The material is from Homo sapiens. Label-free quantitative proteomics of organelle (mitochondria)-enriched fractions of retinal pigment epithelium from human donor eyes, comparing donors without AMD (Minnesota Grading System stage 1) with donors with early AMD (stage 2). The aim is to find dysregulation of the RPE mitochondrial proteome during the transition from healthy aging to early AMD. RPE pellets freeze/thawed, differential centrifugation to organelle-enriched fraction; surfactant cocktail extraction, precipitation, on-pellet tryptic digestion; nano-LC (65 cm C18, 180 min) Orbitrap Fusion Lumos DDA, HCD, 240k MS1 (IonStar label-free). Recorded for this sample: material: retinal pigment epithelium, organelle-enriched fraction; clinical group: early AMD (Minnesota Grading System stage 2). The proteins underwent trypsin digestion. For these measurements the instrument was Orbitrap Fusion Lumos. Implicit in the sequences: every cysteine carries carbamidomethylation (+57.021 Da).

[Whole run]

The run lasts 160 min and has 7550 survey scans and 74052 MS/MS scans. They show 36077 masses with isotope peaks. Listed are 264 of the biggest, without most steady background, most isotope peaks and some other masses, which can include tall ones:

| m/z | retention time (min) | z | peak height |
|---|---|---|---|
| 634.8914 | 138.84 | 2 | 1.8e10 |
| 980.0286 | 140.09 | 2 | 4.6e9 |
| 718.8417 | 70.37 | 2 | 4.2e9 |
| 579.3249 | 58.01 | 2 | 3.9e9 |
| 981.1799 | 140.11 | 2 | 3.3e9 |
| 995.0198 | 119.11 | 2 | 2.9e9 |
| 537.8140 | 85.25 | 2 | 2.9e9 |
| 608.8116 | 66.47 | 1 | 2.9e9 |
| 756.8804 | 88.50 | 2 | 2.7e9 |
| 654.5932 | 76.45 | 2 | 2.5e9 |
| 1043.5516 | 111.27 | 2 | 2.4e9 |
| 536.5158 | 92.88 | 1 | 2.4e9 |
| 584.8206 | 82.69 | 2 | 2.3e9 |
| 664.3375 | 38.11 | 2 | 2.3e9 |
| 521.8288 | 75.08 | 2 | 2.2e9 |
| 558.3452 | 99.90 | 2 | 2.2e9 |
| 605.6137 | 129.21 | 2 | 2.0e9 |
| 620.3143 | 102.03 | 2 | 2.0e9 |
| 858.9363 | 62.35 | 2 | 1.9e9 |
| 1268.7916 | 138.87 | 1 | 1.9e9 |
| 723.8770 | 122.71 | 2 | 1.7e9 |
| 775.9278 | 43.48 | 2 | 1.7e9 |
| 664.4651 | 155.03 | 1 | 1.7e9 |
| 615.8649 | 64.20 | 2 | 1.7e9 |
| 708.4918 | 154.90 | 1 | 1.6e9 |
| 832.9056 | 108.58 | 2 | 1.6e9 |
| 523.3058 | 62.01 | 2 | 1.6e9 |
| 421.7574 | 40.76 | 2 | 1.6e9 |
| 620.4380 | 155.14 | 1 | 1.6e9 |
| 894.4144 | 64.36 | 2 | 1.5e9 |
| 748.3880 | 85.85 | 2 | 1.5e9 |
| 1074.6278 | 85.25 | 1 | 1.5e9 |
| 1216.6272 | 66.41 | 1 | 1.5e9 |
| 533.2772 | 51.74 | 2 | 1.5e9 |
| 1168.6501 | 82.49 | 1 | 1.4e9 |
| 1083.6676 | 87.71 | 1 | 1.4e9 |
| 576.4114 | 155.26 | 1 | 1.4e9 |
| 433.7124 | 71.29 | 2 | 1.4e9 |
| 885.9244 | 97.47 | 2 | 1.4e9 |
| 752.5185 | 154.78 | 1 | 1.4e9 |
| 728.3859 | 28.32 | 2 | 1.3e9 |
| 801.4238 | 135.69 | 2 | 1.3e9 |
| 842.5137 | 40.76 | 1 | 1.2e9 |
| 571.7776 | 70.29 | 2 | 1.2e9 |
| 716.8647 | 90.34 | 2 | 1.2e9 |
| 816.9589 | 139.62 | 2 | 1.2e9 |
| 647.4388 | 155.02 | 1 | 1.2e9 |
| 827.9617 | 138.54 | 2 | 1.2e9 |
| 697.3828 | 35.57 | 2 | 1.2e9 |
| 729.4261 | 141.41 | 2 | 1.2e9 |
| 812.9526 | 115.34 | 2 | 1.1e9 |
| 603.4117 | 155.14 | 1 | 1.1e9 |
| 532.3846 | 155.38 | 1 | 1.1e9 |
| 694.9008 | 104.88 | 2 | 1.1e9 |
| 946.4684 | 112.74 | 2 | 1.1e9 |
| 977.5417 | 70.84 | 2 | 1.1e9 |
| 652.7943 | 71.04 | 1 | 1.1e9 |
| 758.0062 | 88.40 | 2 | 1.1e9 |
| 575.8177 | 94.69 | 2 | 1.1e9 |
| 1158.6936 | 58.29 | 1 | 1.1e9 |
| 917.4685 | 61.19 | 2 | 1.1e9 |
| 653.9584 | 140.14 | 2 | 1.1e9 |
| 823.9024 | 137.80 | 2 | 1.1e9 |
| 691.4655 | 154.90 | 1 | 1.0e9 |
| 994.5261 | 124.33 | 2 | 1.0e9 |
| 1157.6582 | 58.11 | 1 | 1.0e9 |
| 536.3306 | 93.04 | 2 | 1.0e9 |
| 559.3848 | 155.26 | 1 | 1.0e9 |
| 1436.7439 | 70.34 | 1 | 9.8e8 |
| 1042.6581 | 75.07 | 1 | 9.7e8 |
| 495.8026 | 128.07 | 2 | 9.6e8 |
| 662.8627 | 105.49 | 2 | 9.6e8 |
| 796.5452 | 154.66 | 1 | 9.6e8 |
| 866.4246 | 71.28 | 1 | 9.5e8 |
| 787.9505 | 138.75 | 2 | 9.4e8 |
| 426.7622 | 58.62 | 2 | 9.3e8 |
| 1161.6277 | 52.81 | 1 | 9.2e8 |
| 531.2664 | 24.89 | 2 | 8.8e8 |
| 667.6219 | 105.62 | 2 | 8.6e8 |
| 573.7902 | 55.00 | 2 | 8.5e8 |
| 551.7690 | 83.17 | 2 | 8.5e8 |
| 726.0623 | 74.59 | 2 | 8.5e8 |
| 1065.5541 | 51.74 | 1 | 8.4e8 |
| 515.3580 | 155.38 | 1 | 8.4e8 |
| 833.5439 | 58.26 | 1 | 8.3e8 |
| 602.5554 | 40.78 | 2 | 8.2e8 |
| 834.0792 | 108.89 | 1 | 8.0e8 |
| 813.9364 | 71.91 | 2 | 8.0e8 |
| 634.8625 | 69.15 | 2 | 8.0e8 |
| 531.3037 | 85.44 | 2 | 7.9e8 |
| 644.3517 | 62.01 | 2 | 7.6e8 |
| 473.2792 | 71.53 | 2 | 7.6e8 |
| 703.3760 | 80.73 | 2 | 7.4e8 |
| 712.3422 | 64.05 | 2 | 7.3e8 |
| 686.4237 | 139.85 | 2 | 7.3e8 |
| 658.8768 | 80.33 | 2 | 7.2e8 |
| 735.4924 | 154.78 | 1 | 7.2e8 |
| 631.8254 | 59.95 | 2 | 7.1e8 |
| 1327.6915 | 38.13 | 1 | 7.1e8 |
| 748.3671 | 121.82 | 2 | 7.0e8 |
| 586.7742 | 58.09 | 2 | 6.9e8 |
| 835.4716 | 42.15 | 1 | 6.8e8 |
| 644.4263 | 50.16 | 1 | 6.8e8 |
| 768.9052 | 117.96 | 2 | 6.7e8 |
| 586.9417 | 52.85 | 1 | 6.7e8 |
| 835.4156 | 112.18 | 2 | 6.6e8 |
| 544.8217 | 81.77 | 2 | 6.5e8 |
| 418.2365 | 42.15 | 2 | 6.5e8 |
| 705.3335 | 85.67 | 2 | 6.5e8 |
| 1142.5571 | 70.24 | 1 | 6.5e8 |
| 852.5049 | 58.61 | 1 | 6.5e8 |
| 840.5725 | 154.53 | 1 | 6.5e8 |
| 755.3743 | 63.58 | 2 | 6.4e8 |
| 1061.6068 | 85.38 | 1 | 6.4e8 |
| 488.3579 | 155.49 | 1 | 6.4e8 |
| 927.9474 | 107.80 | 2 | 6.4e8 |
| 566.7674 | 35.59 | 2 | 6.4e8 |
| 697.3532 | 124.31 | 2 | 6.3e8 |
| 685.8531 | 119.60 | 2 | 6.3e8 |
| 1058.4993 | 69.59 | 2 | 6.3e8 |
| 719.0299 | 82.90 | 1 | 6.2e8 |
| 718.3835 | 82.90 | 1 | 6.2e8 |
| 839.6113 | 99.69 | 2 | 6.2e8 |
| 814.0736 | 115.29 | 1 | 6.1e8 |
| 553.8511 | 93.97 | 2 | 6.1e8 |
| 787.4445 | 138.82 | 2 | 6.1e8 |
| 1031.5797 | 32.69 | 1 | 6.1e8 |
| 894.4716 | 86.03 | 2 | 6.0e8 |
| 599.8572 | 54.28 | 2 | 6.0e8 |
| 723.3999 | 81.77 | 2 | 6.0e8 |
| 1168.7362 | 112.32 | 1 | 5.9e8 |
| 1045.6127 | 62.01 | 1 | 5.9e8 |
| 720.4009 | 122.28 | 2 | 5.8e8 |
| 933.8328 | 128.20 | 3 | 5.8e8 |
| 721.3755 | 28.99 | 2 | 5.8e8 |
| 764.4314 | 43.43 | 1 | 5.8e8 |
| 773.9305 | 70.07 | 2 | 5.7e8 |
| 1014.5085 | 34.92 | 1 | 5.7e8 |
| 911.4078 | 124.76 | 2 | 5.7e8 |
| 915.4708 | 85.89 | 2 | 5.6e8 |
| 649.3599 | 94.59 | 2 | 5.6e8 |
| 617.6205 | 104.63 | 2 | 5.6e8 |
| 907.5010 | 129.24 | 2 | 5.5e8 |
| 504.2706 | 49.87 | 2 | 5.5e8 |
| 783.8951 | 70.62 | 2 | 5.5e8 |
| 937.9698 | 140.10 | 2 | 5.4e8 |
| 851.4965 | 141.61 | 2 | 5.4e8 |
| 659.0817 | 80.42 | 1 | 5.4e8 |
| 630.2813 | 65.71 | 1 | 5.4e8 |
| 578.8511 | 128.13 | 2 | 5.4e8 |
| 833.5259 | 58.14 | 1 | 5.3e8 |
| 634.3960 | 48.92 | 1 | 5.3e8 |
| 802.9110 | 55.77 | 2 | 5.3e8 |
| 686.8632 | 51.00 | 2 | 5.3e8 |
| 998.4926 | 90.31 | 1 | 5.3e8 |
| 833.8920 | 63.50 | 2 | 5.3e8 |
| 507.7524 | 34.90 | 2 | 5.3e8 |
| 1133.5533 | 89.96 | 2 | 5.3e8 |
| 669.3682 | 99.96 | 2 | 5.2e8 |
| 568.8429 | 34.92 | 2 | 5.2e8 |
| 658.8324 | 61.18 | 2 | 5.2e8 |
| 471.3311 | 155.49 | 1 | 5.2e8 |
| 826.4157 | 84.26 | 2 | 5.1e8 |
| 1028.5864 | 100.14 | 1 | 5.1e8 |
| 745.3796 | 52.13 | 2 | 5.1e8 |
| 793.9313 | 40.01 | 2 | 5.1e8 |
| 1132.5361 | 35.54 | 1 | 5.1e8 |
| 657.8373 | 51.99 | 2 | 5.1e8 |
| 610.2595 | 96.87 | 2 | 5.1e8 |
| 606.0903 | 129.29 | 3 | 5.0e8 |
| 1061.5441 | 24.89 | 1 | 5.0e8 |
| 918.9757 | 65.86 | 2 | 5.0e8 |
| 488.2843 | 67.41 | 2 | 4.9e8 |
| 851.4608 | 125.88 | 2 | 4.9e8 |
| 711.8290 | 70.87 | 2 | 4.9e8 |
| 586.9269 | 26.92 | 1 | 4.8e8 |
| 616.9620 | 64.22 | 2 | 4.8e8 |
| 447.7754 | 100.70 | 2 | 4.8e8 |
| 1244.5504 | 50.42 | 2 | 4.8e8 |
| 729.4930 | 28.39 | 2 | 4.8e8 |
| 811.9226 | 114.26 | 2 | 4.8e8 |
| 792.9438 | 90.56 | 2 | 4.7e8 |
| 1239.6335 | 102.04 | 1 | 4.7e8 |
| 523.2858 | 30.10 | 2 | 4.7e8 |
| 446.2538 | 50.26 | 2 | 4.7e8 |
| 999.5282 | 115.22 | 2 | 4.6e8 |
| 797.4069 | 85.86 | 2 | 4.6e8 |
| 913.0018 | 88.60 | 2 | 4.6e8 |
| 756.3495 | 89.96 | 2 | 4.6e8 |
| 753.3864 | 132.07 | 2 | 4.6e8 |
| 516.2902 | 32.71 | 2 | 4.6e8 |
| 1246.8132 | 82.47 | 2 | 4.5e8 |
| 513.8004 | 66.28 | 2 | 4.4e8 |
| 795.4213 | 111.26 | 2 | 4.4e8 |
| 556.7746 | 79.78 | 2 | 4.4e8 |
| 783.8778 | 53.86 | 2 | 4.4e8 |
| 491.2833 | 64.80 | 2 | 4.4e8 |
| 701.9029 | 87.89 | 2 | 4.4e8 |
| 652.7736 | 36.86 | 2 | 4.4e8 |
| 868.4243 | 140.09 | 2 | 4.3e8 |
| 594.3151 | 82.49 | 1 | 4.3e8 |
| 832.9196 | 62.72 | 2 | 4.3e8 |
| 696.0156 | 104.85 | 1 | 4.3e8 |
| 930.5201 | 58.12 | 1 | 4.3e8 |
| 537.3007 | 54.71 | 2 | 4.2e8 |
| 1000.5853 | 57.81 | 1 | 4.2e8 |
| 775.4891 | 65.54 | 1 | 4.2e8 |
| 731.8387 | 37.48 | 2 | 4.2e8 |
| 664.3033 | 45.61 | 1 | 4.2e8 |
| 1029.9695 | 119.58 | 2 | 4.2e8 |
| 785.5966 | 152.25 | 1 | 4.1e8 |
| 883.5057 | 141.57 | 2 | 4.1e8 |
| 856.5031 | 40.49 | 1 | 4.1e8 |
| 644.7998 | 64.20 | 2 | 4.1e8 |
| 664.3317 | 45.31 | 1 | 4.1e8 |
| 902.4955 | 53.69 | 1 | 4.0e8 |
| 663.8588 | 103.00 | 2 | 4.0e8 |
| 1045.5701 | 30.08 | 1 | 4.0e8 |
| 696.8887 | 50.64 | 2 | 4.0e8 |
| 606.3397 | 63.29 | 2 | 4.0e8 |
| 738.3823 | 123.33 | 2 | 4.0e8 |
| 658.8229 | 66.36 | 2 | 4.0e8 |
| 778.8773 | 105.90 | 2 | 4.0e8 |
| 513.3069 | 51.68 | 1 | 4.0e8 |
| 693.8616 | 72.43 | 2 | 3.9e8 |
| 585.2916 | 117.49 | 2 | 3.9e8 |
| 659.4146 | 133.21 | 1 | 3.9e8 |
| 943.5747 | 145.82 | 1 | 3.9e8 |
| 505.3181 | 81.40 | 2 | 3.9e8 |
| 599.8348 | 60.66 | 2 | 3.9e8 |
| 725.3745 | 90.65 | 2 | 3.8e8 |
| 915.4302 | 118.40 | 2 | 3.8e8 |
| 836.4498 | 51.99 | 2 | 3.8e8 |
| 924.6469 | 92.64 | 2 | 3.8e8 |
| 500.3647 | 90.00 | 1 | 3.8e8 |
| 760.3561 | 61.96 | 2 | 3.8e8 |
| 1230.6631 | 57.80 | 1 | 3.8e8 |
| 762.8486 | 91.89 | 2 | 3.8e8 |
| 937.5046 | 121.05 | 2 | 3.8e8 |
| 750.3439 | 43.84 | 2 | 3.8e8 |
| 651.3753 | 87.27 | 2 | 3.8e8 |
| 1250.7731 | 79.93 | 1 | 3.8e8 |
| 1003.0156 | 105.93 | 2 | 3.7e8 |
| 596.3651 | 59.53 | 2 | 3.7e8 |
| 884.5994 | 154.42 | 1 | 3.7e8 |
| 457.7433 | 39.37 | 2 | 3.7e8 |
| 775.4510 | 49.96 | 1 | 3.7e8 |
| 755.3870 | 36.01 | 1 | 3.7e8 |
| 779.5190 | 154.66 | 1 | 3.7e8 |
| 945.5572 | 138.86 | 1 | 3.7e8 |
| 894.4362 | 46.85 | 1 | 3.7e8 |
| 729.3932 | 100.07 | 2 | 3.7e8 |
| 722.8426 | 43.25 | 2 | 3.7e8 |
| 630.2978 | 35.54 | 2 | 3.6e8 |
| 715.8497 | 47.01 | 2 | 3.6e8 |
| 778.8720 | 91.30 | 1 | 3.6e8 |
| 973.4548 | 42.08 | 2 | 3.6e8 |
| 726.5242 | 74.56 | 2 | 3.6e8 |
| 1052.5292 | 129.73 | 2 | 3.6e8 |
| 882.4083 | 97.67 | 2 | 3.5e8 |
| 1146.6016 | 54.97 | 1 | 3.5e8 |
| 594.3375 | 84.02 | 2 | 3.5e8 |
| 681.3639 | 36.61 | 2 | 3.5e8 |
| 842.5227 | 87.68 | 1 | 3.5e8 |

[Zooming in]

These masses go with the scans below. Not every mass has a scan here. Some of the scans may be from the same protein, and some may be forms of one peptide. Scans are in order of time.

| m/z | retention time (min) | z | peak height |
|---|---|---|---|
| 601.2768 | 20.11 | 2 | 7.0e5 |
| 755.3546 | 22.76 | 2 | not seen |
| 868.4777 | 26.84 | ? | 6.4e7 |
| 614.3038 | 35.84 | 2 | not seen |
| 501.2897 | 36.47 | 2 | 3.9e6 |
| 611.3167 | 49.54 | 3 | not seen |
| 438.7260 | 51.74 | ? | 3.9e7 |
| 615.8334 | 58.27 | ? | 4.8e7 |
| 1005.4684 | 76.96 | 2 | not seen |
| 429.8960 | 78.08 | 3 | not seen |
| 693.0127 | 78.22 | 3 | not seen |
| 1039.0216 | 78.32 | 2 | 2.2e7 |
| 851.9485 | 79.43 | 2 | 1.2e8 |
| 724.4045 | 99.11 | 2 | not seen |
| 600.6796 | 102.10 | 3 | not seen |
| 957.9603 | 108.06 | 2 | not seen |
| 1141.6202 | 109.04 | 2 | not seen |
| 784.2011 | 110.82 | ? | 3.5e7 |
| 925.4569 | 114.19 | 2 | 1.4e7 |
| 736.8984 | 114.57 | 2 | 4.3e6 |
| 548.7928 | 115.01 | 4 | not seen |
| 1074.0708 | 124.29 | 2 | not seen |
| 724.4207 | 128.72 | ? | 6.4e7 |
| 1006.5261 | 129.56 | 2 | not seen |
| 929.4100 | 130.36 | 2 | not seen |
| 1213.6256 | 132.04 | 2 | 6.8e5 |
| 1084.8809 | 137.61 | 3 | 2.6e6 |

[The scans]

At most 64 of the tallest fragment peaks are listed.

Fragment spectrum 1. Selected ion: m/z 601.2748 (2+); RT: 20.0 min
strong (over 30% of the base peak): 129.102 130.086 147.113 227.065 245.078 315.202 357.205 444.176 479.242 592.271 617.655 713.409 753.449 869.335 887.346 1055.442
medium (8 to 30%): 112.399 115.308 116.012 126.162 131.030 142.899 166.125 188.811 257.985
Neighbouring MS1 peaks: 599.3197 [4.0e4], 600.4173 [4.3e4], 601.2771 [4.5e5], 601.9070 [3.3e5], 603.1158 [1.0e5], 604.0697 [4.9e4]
Peptide: EDEDQRNPAK, probability 0.65
Protein: Sterol O-acyltransferase 1 (SOAT1, P35610), if the peptide is right
Peak labels: 129.10 [y1-H2O], 130.09 [y1-NH3], 147.11 [y1], 227.07 [b2-H2O], 245.08 [b2], 315.20 [y3], 357.21 [y6^2], 444.18 [b7^2], 479.24 [y8^2], 592.27 [prec-H2O^2], 713.41 [y6], 869.34 [b7-H2O], 887.35 [b7], 1055.44 [b9]

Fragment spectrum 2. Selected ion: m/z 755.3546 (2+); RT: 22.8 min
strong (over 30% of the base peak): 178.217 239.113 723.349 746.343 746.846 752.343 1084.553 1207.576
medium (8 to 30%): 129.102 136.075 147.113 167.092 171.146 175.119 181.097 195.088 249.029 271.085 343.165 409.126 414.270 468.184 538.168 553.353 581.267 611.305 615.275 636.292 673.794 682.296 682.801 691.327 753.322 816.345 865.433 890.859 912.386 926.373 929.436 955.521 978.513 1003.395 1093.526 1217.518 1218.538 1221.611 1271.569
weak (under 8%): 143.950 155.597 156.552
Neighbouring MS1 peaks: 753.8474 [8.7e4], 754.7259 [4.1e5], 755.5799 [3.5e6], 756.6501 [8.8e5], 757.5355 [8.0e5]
Peptide: QCHECIEHIRK, probability 0.99
Protein: Probable serine carboxypeptidase CPVL (CPVL, Q9H3G5)
Peak labels: 129.10 [y1-H2O], 147.11 [y1], 271.09 [b2-H2O], 409.13 [b3-NH3], 538.17 [b4-NH3], 553.35 [y4], 611.31 [y9^2], 673.79 [b10-NH3^2], 682.30 [b10^2], 682.80 [y10-NH3^2], 691.33 [y10^2], 746.34 [prec-H2O^2], 746.85 [prec-NH3^2], 955.52 [y7], 1084.55 [y8], 1221.61 [y9]

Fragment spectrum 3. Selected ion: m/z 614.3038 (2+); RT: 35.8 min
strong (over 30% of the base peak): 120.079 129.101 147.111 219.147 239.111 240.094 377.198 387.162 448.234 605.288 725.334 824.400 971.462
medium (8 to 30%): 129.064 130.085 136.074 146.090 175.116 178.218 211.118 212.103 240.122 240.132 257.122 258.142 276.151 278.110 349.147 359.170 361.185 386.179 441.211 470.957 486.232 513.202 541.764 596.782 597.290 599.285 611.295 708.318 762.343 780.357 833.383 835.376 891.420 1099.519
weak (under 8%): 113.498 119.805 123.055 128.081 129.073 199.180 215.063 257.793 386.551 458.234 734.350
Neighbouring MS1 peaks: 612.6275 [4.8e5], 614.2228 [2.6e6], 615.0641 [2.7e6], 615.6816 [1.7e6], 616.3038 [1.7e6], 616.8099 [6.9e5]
Peptide: QQFVNYATEK, probability 0.99
Protein: Mitofusin-1 (MFN1, Q8IWA4)
Peak labels: 120.08 [immonium F], 129.10 [y1-H2O], 130.09 [y1-NH3], 136.07 [immonium Y], 147.11 [y1], 239.11 [b2-H2O], 240.09 [b2-NH3], 257.12 [b2], 258.14 [y2-H2O], 276.15 [y2], 278.11 [internal NY], 349.15 [internal NYA], 361.19 [internal FVN], 377.20 [y3], 386.18 [b3-H2O], 387.16 [b3-NH3], 448.23 [y4], 486.23 [b4-NH3], 599.29 [b5-H2O], 605.29 [prec-H2O^2], 611.30 [y5], 725.33 [y6], 762.34 [b6-H2O], 780.36 [b6], 824.40 [y7], 833.38 [b7-H2O], 971.46 [y8], 1099.52 [y9]

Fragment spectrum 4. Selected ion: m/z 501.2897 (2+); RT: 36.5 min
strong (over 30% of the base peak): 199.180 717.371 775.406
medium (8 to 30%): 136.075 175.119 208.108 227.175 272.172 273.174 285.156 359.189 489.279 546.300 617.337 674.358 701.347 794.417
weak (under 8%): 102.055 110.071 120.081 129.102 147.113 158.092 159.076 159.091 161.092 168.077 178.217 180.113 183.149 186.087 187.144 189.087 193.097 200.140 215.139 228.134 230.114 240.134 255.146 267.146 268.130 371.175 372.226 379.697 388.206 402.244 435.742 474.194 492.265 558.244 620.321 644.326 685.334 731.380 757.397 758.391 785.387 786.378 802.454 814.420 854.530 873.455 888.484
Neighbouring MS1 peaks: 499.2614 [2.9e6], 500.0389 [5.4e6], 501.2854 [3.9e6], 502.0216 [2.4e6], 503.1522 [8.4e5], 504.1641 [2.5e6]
Peptide: LITGAGSGLGR, probability 0.99
Protein: Retinol dehydrogenase 10 (RDH10, Q8IZV5) (or a close relative)
Peak labels: 158.09 [y1-NH3], 159.08 [internal TG], 175.12 [y1], 186.09 [internal GAG], 187.14 [internal IT-CO], 199.18 [a2], 215.14 [internal IT], 227.18 [b2], 228.13 [internal GLG], 230.11 [internal TGA], 379.70 [y9-NH3^2], 388.21 [y9^2], 402.24 [y4], 435.74 [y10-H2O^2], 489.28 [y5], 546.30 [y6], 617.34 [y7], 674.36 [y8], 757.40 [y9-H2O], 775.41 [y9], 888.48 [y10]

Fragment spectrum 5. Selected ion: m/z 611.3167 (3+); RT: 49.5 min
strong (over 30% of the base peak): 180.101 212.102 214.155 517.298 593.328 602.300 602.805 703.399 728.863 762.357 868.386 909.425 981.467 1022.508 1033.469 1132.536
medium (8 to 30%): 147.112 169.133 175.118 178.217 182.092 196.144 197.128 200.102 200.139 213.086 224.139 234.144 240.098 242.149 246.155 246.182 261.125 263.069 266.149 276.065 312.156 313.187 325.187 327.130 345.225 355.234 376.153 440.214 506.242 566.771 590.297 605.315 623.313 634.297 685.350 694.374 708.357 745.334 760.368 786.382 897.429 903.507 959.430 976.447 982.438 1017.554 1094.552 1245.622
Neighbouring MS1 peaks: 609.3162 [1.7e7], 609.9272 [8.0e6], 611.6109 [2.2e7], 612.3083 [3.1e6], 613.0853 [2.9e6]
Peptide: QQDSDKLNSLSVPSVSK, probability 0.90
Protein: Guided entry of tail-anchored proteins factor CAMLG (CAMLG, P49069)
Peak labels: 147.11 [y1], 234.14 [y2], 240.10 [b2-NH3], 517.30 [y5], 605.32 [prec-H2O^3], 703.40 [y7], 903.51 [y9], 1017.55 [y10]
Further peaks fit a co-eluting peptide: IM(+15.99)DPNIVGSEHYDVAR (3+, m/z 611.29): 175.12 [y1], 246.16 [y2], 261.13 [b2], 345.23 [y3], 376.15 [b3], 623.31 [y5], 760.37 [y6], 976.45 [y8], 1033.47 [y9], 1132.54 [y10], 1245.62 [y11]

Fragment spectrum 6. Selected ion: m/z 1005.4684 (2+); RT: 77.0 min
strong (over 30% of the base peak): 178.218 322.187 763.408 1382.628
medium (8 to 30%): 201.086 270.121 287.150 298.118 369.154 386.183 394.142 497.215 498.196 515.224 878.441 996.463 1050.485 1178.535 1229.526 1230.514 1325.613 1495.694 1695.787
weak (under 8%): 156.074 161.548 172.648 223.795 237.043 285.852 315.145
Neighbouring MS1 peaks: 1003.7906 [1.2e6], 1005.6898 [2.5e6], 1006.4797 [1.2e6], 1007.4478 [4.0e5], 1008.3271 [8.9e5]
Peptide: QWAEIGFQGDDPKTDFR, probability 0.99
Protein: ELMO domain-containing protein 2 (ELMOD2, Q8IZ81)
Peak labels: 201.09 [internal AE], 287.15 [a2], 298.12 [b2-NH3], 315.15 [b2], 322.19 [y2], 369.15 [b3-NH3], 386.18 [b3], 497.22 [b4-H2O], 498.20 [b4-NH3], 515.22 [b4], 763.41 [y6], 878.44 [y7], 996.46 [prec-H2O^2], 1050.49 [y9], 1178.54 [y10], 1229.53 [b11-H2O], 1230.51 [b11-NH3], 1325.61 [y11], 1382.63 [y12], 1695.79 [y15]

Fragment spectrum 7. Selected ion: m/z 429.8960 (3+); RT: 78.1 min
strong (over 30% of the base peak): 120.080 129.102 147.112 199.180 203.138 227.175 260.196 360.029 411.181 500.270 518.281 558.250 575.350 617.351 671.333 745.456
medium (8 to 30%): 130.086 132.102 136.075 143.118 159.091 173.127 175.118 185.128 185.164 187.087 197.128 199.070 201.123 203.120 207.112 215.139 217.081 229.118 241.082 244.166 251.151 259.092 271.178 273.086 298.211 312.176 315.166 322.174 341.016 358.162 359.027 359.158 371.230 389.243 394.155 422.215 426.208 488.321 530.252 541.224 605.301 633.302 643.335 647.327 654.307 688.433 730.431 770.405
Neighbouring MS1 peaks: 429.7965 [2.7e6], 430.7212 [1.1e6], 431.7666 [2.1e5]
Peptide: CLHFLVEELK, probability 0.99
Protein: Mitofusin-1 (MFN1, Q8IWA4)
Peak labels: 120.08 [immonium F], 129.10 [y1-H2O], 130.09 [y1-NH3], 147.11 [y1], 260.20 [y2], 358.16 [internal VEE], 371.23 [y3-H2O], 389.24 [y3], 411.18 [b3], 500.27 [y4-H2O], 518.28 [y4], 530.25 [a4], 558.25 [b4], 617.35 [y5], 643.34 [a5], 671.33 [b5], 730.43 [y6], 770.41 [b6]

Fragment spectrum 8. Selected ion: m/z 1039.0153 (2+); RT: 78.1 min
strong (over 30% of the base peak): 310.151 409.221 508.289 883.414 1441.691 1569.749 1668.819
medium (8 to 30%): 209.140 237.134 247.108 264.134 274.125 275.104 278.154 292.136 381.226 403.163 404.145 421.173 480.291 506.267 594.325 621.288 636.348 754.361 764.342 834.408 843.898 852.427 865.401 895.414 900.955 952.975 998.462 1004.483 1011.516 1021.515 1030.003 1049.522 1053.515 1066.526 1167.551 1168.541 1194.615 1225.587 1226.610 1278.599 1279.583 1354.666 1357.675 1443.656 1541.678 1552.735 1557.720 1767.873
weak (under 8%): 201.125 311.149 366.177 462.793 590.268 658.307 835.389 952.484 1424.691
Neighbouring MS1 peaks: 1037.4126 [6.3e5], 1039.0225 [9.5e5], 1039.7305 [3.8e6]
Peptide: ATHVVQSEVDKYVDDIMK, probability 0.99
Protein: ELMO domain-containing protein 2 (ELMOD2, Q8IZ81)
Peak labels: 209.14 [internal HV-CO], 237.13 [internal HV], 278.15 [y2], 310.15 [b3], 381.23 [a4], 409.22 [b4], 480.29 [a5], 506.27 [y4], 508.29 [b5], 621.29 [y5], 636.35 [b6], 834.41 [b8-H2O], 835.39 [b8-NH3], 843.90 [b15^2], 852.43 [b8], 952.98 [y16^2], 1011.52 [y8], 1030.00 [prec-H2O^2], 1066.53 [b10], 1194.62 [b11], 1354.67 [y11], 1357.68 [b12], 1441.69 [y12], 1552.74 [y13-NH3], 1569.75 [y13], 1668.82 [y14], 1767.87 [y15]

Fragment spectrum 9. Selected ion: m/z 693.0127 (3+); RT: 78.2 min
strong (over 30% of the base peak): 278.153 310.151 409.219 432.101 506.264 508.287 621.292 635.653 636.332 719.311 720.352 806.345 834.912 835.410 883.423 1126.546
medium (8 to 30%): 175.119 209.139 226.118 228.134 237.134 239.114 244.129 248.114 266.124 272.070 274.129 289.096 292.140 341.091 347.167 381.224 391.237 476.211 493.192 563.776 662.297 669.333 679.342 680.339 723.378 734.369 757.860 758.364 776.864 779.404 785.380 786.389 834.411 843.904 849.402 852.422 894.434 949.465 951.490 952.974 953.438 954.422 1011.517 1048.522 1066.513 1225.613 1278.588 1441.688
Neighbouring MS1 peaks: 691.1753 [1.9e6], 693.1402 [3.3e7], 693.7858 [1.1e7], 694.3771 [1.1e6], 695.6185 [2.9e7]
The same neutral mass as scan 8, in a different charge state and at about the same time. Recurring here: that scan's b10, b15^2, y2, y4, y5, y8, y12 and y16^2.
Peptide: ATHVVQSEVDKYVDDIMK, probability 0.99
Protein: ELMO domain-containing protein 2 (ELMOD2, Q8IZ81)
Peak labels: 209.14 [internal HV-CO], 228.13 [internal VQ], 237.13 [internal HV], 239.11 [internal TH], 244.13 [internal DK], 278.15 [y2], 292.14 [b3-H2O], 310.15 [b3], 381.22 [a4], 391.24 [y3], 409.22 [b4], 493.19 [internal YVDD], 506.26 [y4], 508.29 [b5], 563.78 [y9^2], 621.29 [y5], 635.65 [y16^3], 669.33 [y17^3], 679.34 [b12^2], 723.38 [b7], 776.86 [y13-NH3^2], 785.38 [y13^2], 786.39 [b14^2], 834.41 [b8-H2O], 834.91 [y14^2], 835.41 [y14^2 iso1], 843.90 [b15^2], 852.42 [b8], 883.42 [y7], 951.49 [b9], 952.97 [y16^2], 1011.52 [y8], 1066.51 [b10], 1126.55 [y9], 1225.61 [y10], 1441.69 [y12]

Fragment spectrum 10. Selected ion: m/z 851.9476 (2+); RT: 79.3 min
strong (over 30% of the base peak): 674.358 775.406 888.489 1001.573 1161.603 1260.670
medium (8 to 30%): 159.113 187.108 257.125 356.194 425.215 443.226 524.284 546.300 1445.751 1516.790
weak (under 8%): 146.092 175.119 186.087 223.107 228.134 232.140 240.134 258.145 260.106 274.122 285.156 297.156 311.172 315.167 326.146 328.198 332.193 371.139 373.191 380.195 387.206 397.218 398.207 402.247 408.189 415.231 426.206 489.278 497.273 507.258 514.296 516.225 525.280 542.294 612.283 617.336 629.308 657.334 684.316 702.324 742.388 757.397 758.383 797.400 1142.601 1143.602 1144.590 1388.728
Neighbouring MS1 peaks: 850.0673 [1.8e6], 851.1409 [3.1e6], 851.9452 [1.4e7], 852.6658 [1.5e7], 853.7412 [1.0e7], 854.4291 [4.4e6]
Relative to scan 4, the neutral mass is about 701.32 Da heavier. Recurring here: scan 4's y1, y4, y5, y6, y7, y8, y9 and y10.
Peptide: SVAGQVCLITGAGSGLGR, probability 0.99
Protein: Retinol dehydrogenase 10 (RDH10, Q8IZV5)
Peak labels: 159.11 [a2], 175.12 [y1], 186.09 [internal GQ], 187.11 [b2], 228.13 [internal QV], 232.14 [y2], 240.13 [b3-H2O], 257.13 [internal AGQ], 258.15 [b3], 260.11 [internal VC], 274.12 [internal CL], 285.16 [internal GQV], 297.16 [b4-H2O], 315.17 [b4], 328.20 [y3-NH3], 356.19 [internal VAGQ], 373.19 [internal VCL], 387.21 [internal CLI], 402.25 [y4], 415.23 [a5], 425.22 [b5-H2O], 443.23 [b5], 489.28 [y5], 514.30 [a6], 524.28 [b6-H2O], 542.29 [b6], 546.30 [y6], 617.34 [y7], 657.33 [y8-NH3], 674.36 [y8], 684.32 [b7-H2O], 702.32 [b7], 757.40 [y9-H2O], 758.38 [y9-NH3], 775.41 [y9], 797.40 [b8-H2O], 888.49 [y10], 1001.57 [y11], 1143.60 [y12-H2O], 1161.60 [y12], 1260.67 [y13], 1388.73 [y14], 1445.75 [y15], 1516.79 [y16]

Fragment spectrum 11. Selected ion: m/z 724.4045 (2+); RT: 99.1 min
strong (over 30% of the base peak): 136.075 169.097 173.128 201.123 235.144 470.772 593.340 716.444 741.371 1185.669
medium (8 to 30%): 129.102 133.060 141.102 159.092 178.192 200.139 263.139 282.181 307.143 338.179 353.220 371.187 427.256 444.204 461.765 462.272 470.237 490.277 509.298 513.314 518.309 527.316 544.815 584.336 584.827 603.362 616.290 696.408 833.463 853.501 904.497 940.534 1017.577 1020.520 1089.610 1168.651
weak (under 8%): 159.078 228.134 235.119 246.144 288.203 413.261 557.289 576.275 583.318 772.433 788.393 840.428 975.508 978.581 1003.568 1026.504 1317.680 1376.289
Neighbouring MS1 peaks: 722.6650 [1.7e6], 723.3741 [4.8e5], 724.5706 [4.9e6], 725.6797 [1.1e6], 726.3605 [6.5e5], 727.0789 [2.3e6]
Peptide: YVPAIAHLIHSLN, probability 0.99
Protein: Probable serine carboxypeptidase CPVL (CPVL, Q9H3G5)
Peak labels: 133.06 [y1], 136.08 [immonium Y], 141.10 [internal PA-CO], 169.10 [internal PA], 173.13 [internal SL-CO], 201.12 [internal SL], 228.13 [y2-H2O], 235.14 [a2], 246.14 [y2], 263.14 [b2], 282.18 [internal PAI], 338.18 [internal IHS], 353.22 [internal PAIA], 470.24 [y4], 490.28 [internal PAIAH], 509.30 [y9^2], 544.82 [y10^2], 583.32 [y5], 584.34 [y11-H2O^2], 584.83 [y11-NH3^2], 593.34 [y11^2], 603.36 [internal PAIAHL], 696.41 [y6], 833.46 [y7], 904.50 [y8], 978.58 [b9], 1017.58 [y9], 1168.65 [y11-NH3], 1185.67 [y11]

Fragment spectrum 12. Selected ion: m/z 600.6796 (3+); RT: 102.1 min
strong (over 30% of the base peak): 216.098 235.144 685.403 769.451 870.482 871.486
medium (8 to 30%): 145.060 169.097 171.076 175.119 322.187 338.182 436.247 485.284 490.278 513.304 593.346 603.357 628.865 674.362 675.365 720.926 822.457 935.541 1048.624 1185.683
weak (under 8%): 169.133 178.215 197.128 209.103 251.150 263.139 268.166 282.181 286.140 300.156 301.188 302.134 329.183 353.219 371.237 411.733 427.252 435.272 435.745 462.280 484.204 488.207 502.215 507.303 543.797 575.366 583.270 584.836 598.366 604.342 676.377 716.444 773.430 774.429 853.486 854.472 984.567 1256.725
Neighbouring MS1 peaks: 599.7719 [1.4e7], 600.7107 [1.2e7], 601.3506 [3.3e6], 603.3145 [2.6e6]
Relative to scan 11, this peptide measures about 352.22 Da heavier. The peaks in common include that scan's b2. Shifted by that mass: that scan's y1 to 485.28 (y4 here), y2 to 598.37 (y5 here), y4 to 822.46 (y7 here), y5 to 935.54 (y8 here), y6 to 1048.62 (y9 here).
Peptide: YVPAIAHLIHSLNPVR, probability 0.99
Protein: Probable serine carboxypeptidase CPVL (CPVL, Q9H3G5)
Peak labels: 175.12 [y1], 235.14 [a2], 263.14 [b2], 268.17 [internal VPA], 282.18 [internal PAI], 322.19 [internal IAH], 338.18 [internal IHS], 353.22 [internal PAIA], 371.24 [y3], 411.73 [y7^2], 435.27 [internal IAHL], 485.28 [y4], 490.28 [internal PAIAH], 513.30 [y14^3], 584.84 [y10-NH3^2], 593.35 [y10^2], 598.37 [y5], 603.36 [internal PAIAHL], 628.87 [y11^2], 685.40 [y6], 720.93 [y13^2], 769.45 [y14^2], 822.46 [y7], 935.54 [y8], 1048.62 [y9], 1185.68 [y10], 1256.73 [y11]
Further peaks fit a co-eluting peptide: SGALPVAWLER (2+, m/z 599.83): 145.06 [b2], 216.10 [b3], 329.18 [b4], 674.36 [y5], 773.43 [y6], 870.48 [y7]

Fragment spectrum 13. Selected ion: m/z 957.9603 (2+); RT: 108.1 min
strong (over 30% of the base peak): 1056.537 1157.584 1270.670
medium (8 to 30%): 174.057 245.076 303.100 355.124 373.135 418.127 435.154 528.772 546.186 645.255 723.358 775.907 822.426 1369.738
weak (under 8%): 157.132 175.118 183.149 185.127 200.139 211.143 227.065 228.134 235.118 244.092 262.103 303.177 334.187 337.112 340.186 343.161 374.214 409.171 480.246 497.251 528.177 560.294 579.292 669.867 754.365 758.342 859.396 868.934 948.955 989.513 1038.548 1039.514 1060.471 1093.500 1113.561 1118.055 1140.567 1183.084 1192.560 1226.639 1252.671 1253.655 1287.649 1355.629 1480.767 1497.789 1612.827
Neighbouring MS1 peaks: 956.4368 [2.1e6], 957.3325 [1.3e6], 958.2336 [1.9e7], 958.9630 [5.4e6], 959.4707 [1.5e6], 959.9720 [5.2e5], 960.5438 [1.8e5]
Peptide: not identified

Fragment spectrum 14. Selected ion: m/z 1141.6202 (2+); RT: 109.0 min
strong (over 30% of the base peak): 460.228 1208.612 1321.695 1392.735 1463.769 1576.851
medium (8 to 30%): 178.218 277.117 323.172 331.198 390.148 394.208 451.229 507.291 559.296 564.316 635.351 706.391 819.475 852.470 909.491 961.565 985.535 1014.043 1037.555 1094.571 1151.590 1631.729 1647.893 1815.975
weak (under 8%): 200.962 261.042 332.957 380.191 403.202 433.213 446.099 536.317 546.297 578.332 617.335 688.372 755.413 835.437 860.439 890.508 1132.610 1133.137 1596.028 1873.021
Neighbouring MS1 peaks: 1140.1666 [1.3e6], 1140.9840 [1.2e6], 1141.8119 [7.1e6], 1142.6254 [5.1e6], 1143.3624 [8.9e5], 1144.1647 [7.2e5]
Peptide: GVVGPGPAAIAALGGGGAGPPVVGGGGGR, probability 0.99
Protein: Oxysterol-binding protein 1 (OSBP, P22059)
Peak labels: 323.17 [internal PGPA], 394.21 [internal PGPAA], 403.20 [y5], 460.23 [y6], 507.29 [internal PGPAAI], 536.32 [a7], 546.30 [b7-H2O], 559.30 [y7], 564.32 [b7], 617.34 [b8-H2O], 635.35 [b8], 688.37 [b9-H2O], 706.39 [b9], 755.41 [y9], 819.48 [b10], 835.44 [y10-NH3], 852.47 [y10], 890.51 [b11], 909.49 [y11], 985.54 [y25^2], 1014.04 [y26^2], 1037.56 [y13], 1094.57 [y14], 1132.61 [prec-H2O^2], 1151.59 [y15], 1208.61 [y16], 1321.70 [y17], 1392.74 [y18], 1463.77 [y19], 1576.85 [y20], 1647.89 [y21], 1815.98 [y23], 1873.02 [y24]

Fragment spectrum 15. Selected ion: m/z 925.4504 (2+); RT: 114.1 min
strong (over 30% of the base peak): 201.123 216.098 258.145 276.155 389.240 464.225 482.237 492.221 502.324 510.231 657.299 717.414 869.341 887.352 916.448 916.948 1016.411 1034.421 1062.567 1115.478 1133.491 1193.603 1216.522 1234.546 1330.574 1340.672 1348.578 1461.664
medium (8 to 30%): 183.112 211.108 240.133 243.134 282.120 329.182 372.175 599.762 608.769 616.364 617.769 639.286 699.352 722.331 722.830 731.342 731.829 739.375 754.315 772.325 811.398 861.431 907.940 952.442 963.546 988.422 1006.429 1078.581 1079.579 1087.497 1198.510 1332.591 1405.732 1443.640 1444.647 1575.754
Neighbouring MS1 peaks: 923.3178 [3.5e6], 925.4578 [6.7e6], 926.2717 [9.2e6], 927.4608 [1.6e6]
Peptide: EVGSHFDDFVTNLIEK, probability 0.99
Protein: Sterol O-acyltransferase 1 (SOAT1, P35610)
Peak labels: 201.12 [a2], 211.11 [b2-H2O], 216.10 [internal TN], 243.13 [internal IE], 258.15 [a3], 276.16 [y2], 282.12 [internal GSH], 329.18 [internal TNL], 389.24 [y3], 482.24 [a5], 492.22 [b5-H2O], 502.32 [y4], 510.23 [b5], 608.77 [b11-H2O^2], 616.36 [y5], 617.77 [b11^2], 639.29 [b6-H2O], 657.30 [b6], 717.41 [y6], 722.33 [b13-H2O^2], 722.83 [b13-H2O^2 iso1], 731.34 [b13^2], 739.38 [y12^2], 754.32 [b7-H2O], 772.33 [b7], 811.40 [y14^2], 869.34 [b8-H2O], 887.35 [b8], 916.45 [prec-H2O^2], 916.95 [prec-H2O^2 iso1], 963.55 [y8], 1006.43 [a9], 1016.41 [b9-H2O], 1034.42 [b9], 1078.58 [y9], 1079.58 [y9 iso1], 1115.48 [b10-H2O], 1133.49 [b10], 1193.60 [y10], 1216.52 [b11-H2O], 1234.55 [b11], 1330.57 [b12-H2O], 1340.67 [y11], 1348.58 [b12], 1444.65 [b13-NH3], 1461.66 [b13]

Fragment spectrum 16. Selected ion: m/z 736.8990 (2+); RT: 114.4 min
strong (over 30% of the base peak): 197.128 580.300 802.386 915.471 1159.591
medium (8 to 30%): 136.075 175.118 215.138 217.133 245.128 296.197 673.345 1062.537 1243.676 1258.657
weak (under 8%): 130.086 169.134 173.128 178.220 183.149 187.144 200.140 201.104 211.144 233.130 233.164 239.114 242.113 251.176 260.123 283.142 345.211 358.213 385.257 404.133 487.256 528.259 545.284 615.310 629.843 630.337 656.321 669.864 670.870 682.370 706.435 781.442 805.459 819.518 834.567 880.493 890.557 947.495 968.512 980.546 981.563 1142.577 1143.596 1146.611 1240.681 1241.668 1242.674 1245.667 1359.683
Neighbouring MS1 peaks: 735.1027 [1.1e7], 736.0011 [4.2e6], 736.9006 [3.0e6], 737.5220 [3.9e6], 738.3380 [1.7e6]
Peptide: ITVPFLEQCPIR, probability 0.99
Protein: Prolyl endopeptidase (PREP, P48147)
Peak labels: 175.12 [y1], 183.15 [internal PI-CO], 187.14 [a2], 197.13 [b2-H2O], 211.14 [internal PI], 215.14 [b2], 217.13 [internal PF-CO], 245.13 [internal PF], 296.20 [b3-H2O], 358.21 [internal PFL], 385.26 [y3], 487.26 [internal PFLE], 528.26 [y4-NH3], 545.28 [y4], 580.30 [y9^2], 615.31 [internal PFLEQ], 656.32 [y5-NH3], 673.35 [y5], 802.39 [y6], 915.47 [y7], 1062.54 [y8], 1159.59 [y9], 1258.66 [y10]

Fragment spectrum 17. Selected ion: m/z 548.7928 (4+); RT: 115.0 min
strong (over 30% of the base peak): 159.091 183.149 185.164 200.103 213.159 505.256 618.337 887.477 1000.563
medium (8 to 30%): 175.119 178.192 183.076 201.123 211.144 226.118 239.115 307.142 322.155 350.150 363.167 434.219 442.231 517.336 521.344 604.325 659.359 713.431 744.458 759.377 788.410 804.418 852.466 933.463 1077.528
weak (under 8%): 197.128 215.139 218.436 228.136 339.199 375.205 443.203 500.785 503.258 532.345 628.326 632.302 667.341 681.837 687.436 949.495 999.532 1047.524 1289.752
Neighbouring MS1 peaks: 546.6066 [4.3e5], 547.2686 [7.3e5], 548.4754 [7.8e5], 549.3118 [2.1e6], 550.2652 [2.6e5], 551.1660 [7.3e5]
Peptide: VLVPEHEKDVLEWIACVR, probability 0.90
Protein: Prolyl endopeptidase (PREP, P48147)
Peak labels: 159.09 [immonium W], 175.12 [y1], 185.16 [a2], 213.16 [b2], 434.22 [y3], 505.26 [y4], 618.34 [y5], 933.46 [y7]

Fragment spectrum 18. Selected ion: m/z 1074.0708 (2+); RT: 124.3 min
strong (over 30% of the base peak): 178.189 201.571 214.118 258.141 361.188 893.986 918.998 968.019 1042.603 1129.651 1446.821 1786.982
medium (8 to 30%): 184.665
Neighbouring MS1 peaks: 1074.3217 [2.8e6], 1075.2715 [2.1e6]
Peptide: VNFPENGFLSPDKLSLLEK, probability 0.90
Protein: DnaJ homolog subfamily A member 1 (DNAJA1, P31689)
Peak labels: 214.12 [b2], 258.14 [y2-H2O], 361.19 [b3], 893.99 [y16^2], 1042.60 [y9], 1129.65 [y10], 1446.82 [y13], 1786.98 [y16]

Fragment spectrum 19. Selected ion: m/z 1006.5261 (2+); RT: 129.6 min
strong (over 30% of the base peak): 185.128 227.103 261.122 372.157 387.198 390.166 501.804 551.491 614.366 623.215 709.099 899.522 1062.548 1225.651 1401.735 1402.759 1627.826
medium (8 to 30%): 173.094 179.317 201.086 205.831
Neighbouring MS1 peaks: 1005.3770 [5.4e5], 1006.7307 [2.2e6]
Peptide: ALAEPEPEIYWVTPAGLR, probability 0.90
Protein: Leucine-rich repeat neuronal protein 2 (LRRN2, O75325)
Peak labels: 185.13 [b2], 387.20 [internal WVT], 614.37 [y6], 899.52 [y8], 1062.55 [y9], 1401.74 [y12], 1627.83 [y14]

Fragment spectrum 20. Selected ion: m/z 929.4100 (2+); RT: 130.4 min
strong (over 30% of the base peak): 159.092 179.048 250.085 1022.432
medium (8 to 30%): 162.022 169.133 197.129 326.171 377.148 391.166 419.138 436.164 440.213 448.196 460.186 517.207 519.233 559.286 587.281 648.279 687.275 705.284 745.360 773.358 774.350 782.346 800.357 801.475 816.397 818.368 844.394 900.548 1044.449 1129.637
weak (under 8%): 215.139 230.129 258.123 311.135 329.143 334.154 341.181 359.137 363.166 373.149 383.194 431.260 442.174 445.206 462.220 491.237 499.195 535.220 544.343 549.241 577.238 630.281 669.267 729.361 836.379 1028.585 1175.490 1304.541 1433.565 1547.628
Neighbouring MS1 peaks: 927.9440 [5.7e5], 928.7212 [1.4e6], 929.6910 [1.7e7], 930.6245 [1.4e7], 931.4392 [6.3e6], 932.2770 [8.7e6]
Peptide: SGMTTGSTLPVEGGFWAC, probability 0.90
Protein: L-xylulose reductase (DCXR, Q7Z4W1)
Peak labels: 159.09 [immonium W], 169.13 [internal PV-CO], 179.05 [y1], 197.13 [internal PV], 215.14 [internal TL], 230.13 [internal WA-CO], 250.09 [y2], 258.12 [internal WA], 326.17 [internal PVE], 334.15 [internal FW], 359.14 [b4-H2O], 377.15 [b4], 383.19 [internal PVEG], 391.17 [internal GMTT], 436.16 [y3], 440.21 [internal PVEGG], 448.20 [internal GGFW], 460.19 [b5-H2O], 517.21 [b6-H2O], 535.22 [b6], 587.28 [internal PVEGGF], 705.28 [b8-H2O], 818.37 [b9-H2O], 836.38 [b9], 1022.43 [y9]

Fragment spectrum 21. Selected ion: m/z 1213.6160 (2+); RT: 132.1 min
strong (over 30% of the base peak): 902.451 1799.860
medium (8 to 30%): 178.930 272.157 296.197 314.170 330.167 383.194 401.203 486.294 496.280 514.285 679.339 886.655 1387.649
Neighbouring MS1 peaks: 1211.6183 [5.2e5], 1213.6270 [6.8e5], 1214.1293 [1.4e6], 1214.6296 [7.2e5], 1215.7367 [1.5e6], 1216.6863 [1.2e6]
Peptide: LSLEAIPDTVNLEEPFHITCK, probability 0.60
Protein: Trafficking protein particle complex subunit 13 (TRAPPC13, A5PLN9), if the peptide is right
Peak labels: 296.20 [b3-H2O], 314.17 [internal LEA], 330.17 [internal SLE], 401.20 [internal SLEA], 486.29 [a5], 496.28 [b5-H2O], 514.29 [b5], 902.45 [y7], 1387.65 [y11], 1799.86 [y15]

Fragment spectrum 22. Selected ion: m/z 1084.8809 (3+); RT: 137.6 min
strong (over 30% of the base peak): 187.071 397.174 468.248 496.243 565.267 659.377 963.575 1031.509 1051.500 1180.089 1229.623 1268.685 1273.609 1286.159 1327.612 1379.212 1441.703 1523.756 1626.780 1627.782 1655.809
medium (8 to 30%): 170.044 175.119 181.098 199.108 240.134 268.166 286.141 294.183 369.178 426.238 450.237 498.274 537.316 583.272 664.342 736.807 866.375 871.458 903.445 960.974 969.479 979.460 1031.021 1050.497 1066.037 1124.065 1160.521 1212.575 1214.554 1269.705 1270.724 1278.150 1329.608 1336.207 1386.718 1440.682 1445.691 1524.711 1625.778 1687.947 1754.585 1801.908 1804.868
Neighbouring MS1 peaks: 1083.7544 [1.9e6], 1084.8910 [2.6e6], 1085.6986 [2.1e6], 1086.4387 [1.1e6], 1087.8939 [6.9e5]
Peptide: EVGE(-18.01)VSVLVNNAGVVSGHHLLECPDELIER, probability 0.60 / EVGEVS(-18.01)VLVNNAGVVSGHHLLECPDELIER, probability 0.15 / E(-18.01)VGEVSVLVNNAGVVSGHHLLECPDELIER, probability 0.10
Positional isomers that this scan does not fully resolve.
Protein: Retinol dehydrogenase 10 (RDH10, Q8IZV5)
Peak labels, assuming the first: 175.12 [y1], 286.14 [b3], 369.18 [a4], 397.17 [b4], 468.25 [a5], 496.24 [b5], 565.27 [b6-H2O], 583.27 [b6], 659.38 [y5], 664.34 [b7-H2O], 871.46 [y7], 1066.04 [y19^2], 1160.52 [y9], 1180.09 [y21^2], 1229.62 [y22^2], 1273.61 [y10], 1286.16 [y23^2], 1379.21 [y25^2], 1386.72 [y11], 1523.76 [y12], 1804.87 [y15]

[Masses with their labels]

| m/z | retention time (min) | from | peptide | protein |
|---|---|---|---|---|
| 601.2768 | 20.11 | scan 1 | EDEDQRNPAK (uncertain) | SOAT1, if the peptide is right |
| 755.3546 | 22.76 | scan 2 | QCHECIEHIRK | CPVL |
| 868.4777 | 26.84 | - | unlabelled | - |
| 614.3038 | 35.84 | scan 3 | QQFVNYATEK | MFN1 |
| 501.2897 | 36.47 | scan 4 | LITGAGSGLGR | RDH10 (or a close relative) |
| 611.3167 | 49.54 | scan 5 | QQDSDKLNSLSVPSVSK | CAMLG |
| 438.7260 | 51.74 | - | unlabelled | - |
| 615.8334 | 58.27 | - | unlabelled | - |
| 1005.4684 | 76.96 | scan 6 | QWAEIGFQGDDPKTDFR | ELMOD2 |
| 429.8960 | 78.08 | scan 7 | CLHFLVEELK | MFN1 |
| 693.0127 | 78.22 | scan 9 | ATHVVQSEVDKYVDDIMK | ELMOD2 |
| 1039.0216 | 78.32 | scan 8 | ATHVVQSEVDKYVDDIMK | ELMOD2 |
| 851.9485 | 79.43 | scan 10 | SVAGQVCLITGAGSGLGR | RDH10 |
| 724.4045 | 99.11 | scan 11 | YVPAIAHLIHSLN | CPVL |
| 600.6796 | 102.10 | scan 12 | YVPAIAHLIHSLNPVR | CPVL |
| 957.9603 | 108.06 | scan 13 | unlabelled | - |
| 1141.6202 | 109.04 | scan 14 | GVVGPGPAAIAALGGGGAGPPVVGGGGGR | OSBP |
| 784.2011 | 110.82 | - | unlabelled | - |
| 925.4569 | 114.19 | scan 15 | EVGSHFDDFVTNLIEK | SOAT1 |
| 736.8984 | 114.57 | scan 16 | ITVPFLEQCPIR | PREP |
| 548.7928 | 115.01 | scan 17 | VLVPEHEKDVLEWIACVR | PREP |
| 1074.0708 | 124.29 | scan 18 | VNFPENGFLSPDKLSLLEK | DNAJA1 |
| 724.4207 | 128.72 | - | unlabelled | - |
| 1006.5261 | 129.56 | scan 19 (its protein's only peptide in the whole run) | ALAEPEPEIYWVTPAGLR | LRRN2 (rests on one peptide) |
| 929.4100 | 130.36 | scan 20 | SGMTTGSTLPVEGGFWAC | DCXR |
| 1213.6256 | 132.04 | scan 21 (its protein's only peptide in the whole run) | LSLEAIPDTVNLEEPFHITCK (uncertain) | TRAPPC13, if the peptide is right (rests on one peptide) |
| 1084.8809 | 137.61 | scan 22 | EVGE(-18.01)VSVLVNNAGVVSGHHLLECPDELIER (site uncertain) | RDH10 |

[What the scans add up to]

- Scans 2, 11 and 12: 3 peptides of Probable serine carboxypeptidase CPVL (CPVL, Q9H3G5). These scans cover residues 209-224 and 270-280 of its 476 residues.
- Scans 3 and 7: 2 peptides of Mitofusin-1 (MFN1, Q8IWA4). These scans cover residues 260-269 and 644-653 of its 741 residues.
- Scans 4, 10 and 22: 3 peptides of Retinol dehydrogenase 10 (RDH10, Q8IZV5). These scans cover residues 33-50 and 135-164 of its 341 residues. 1 of the peptides could also come from a close relative.
- Scans 6, 8 and 9: 2 peptides of ELMO domain-containing protein 2 (ELMOD2, Q8IZ81). These scans cover residues 62-79 and 151-167 of its 293 residues.
- Scans 16 and 17: 2 peptides of Prolyl endopeptidase (PREP, P48147). These scans cover residues 49-60 and 328-345 of its 710 residues.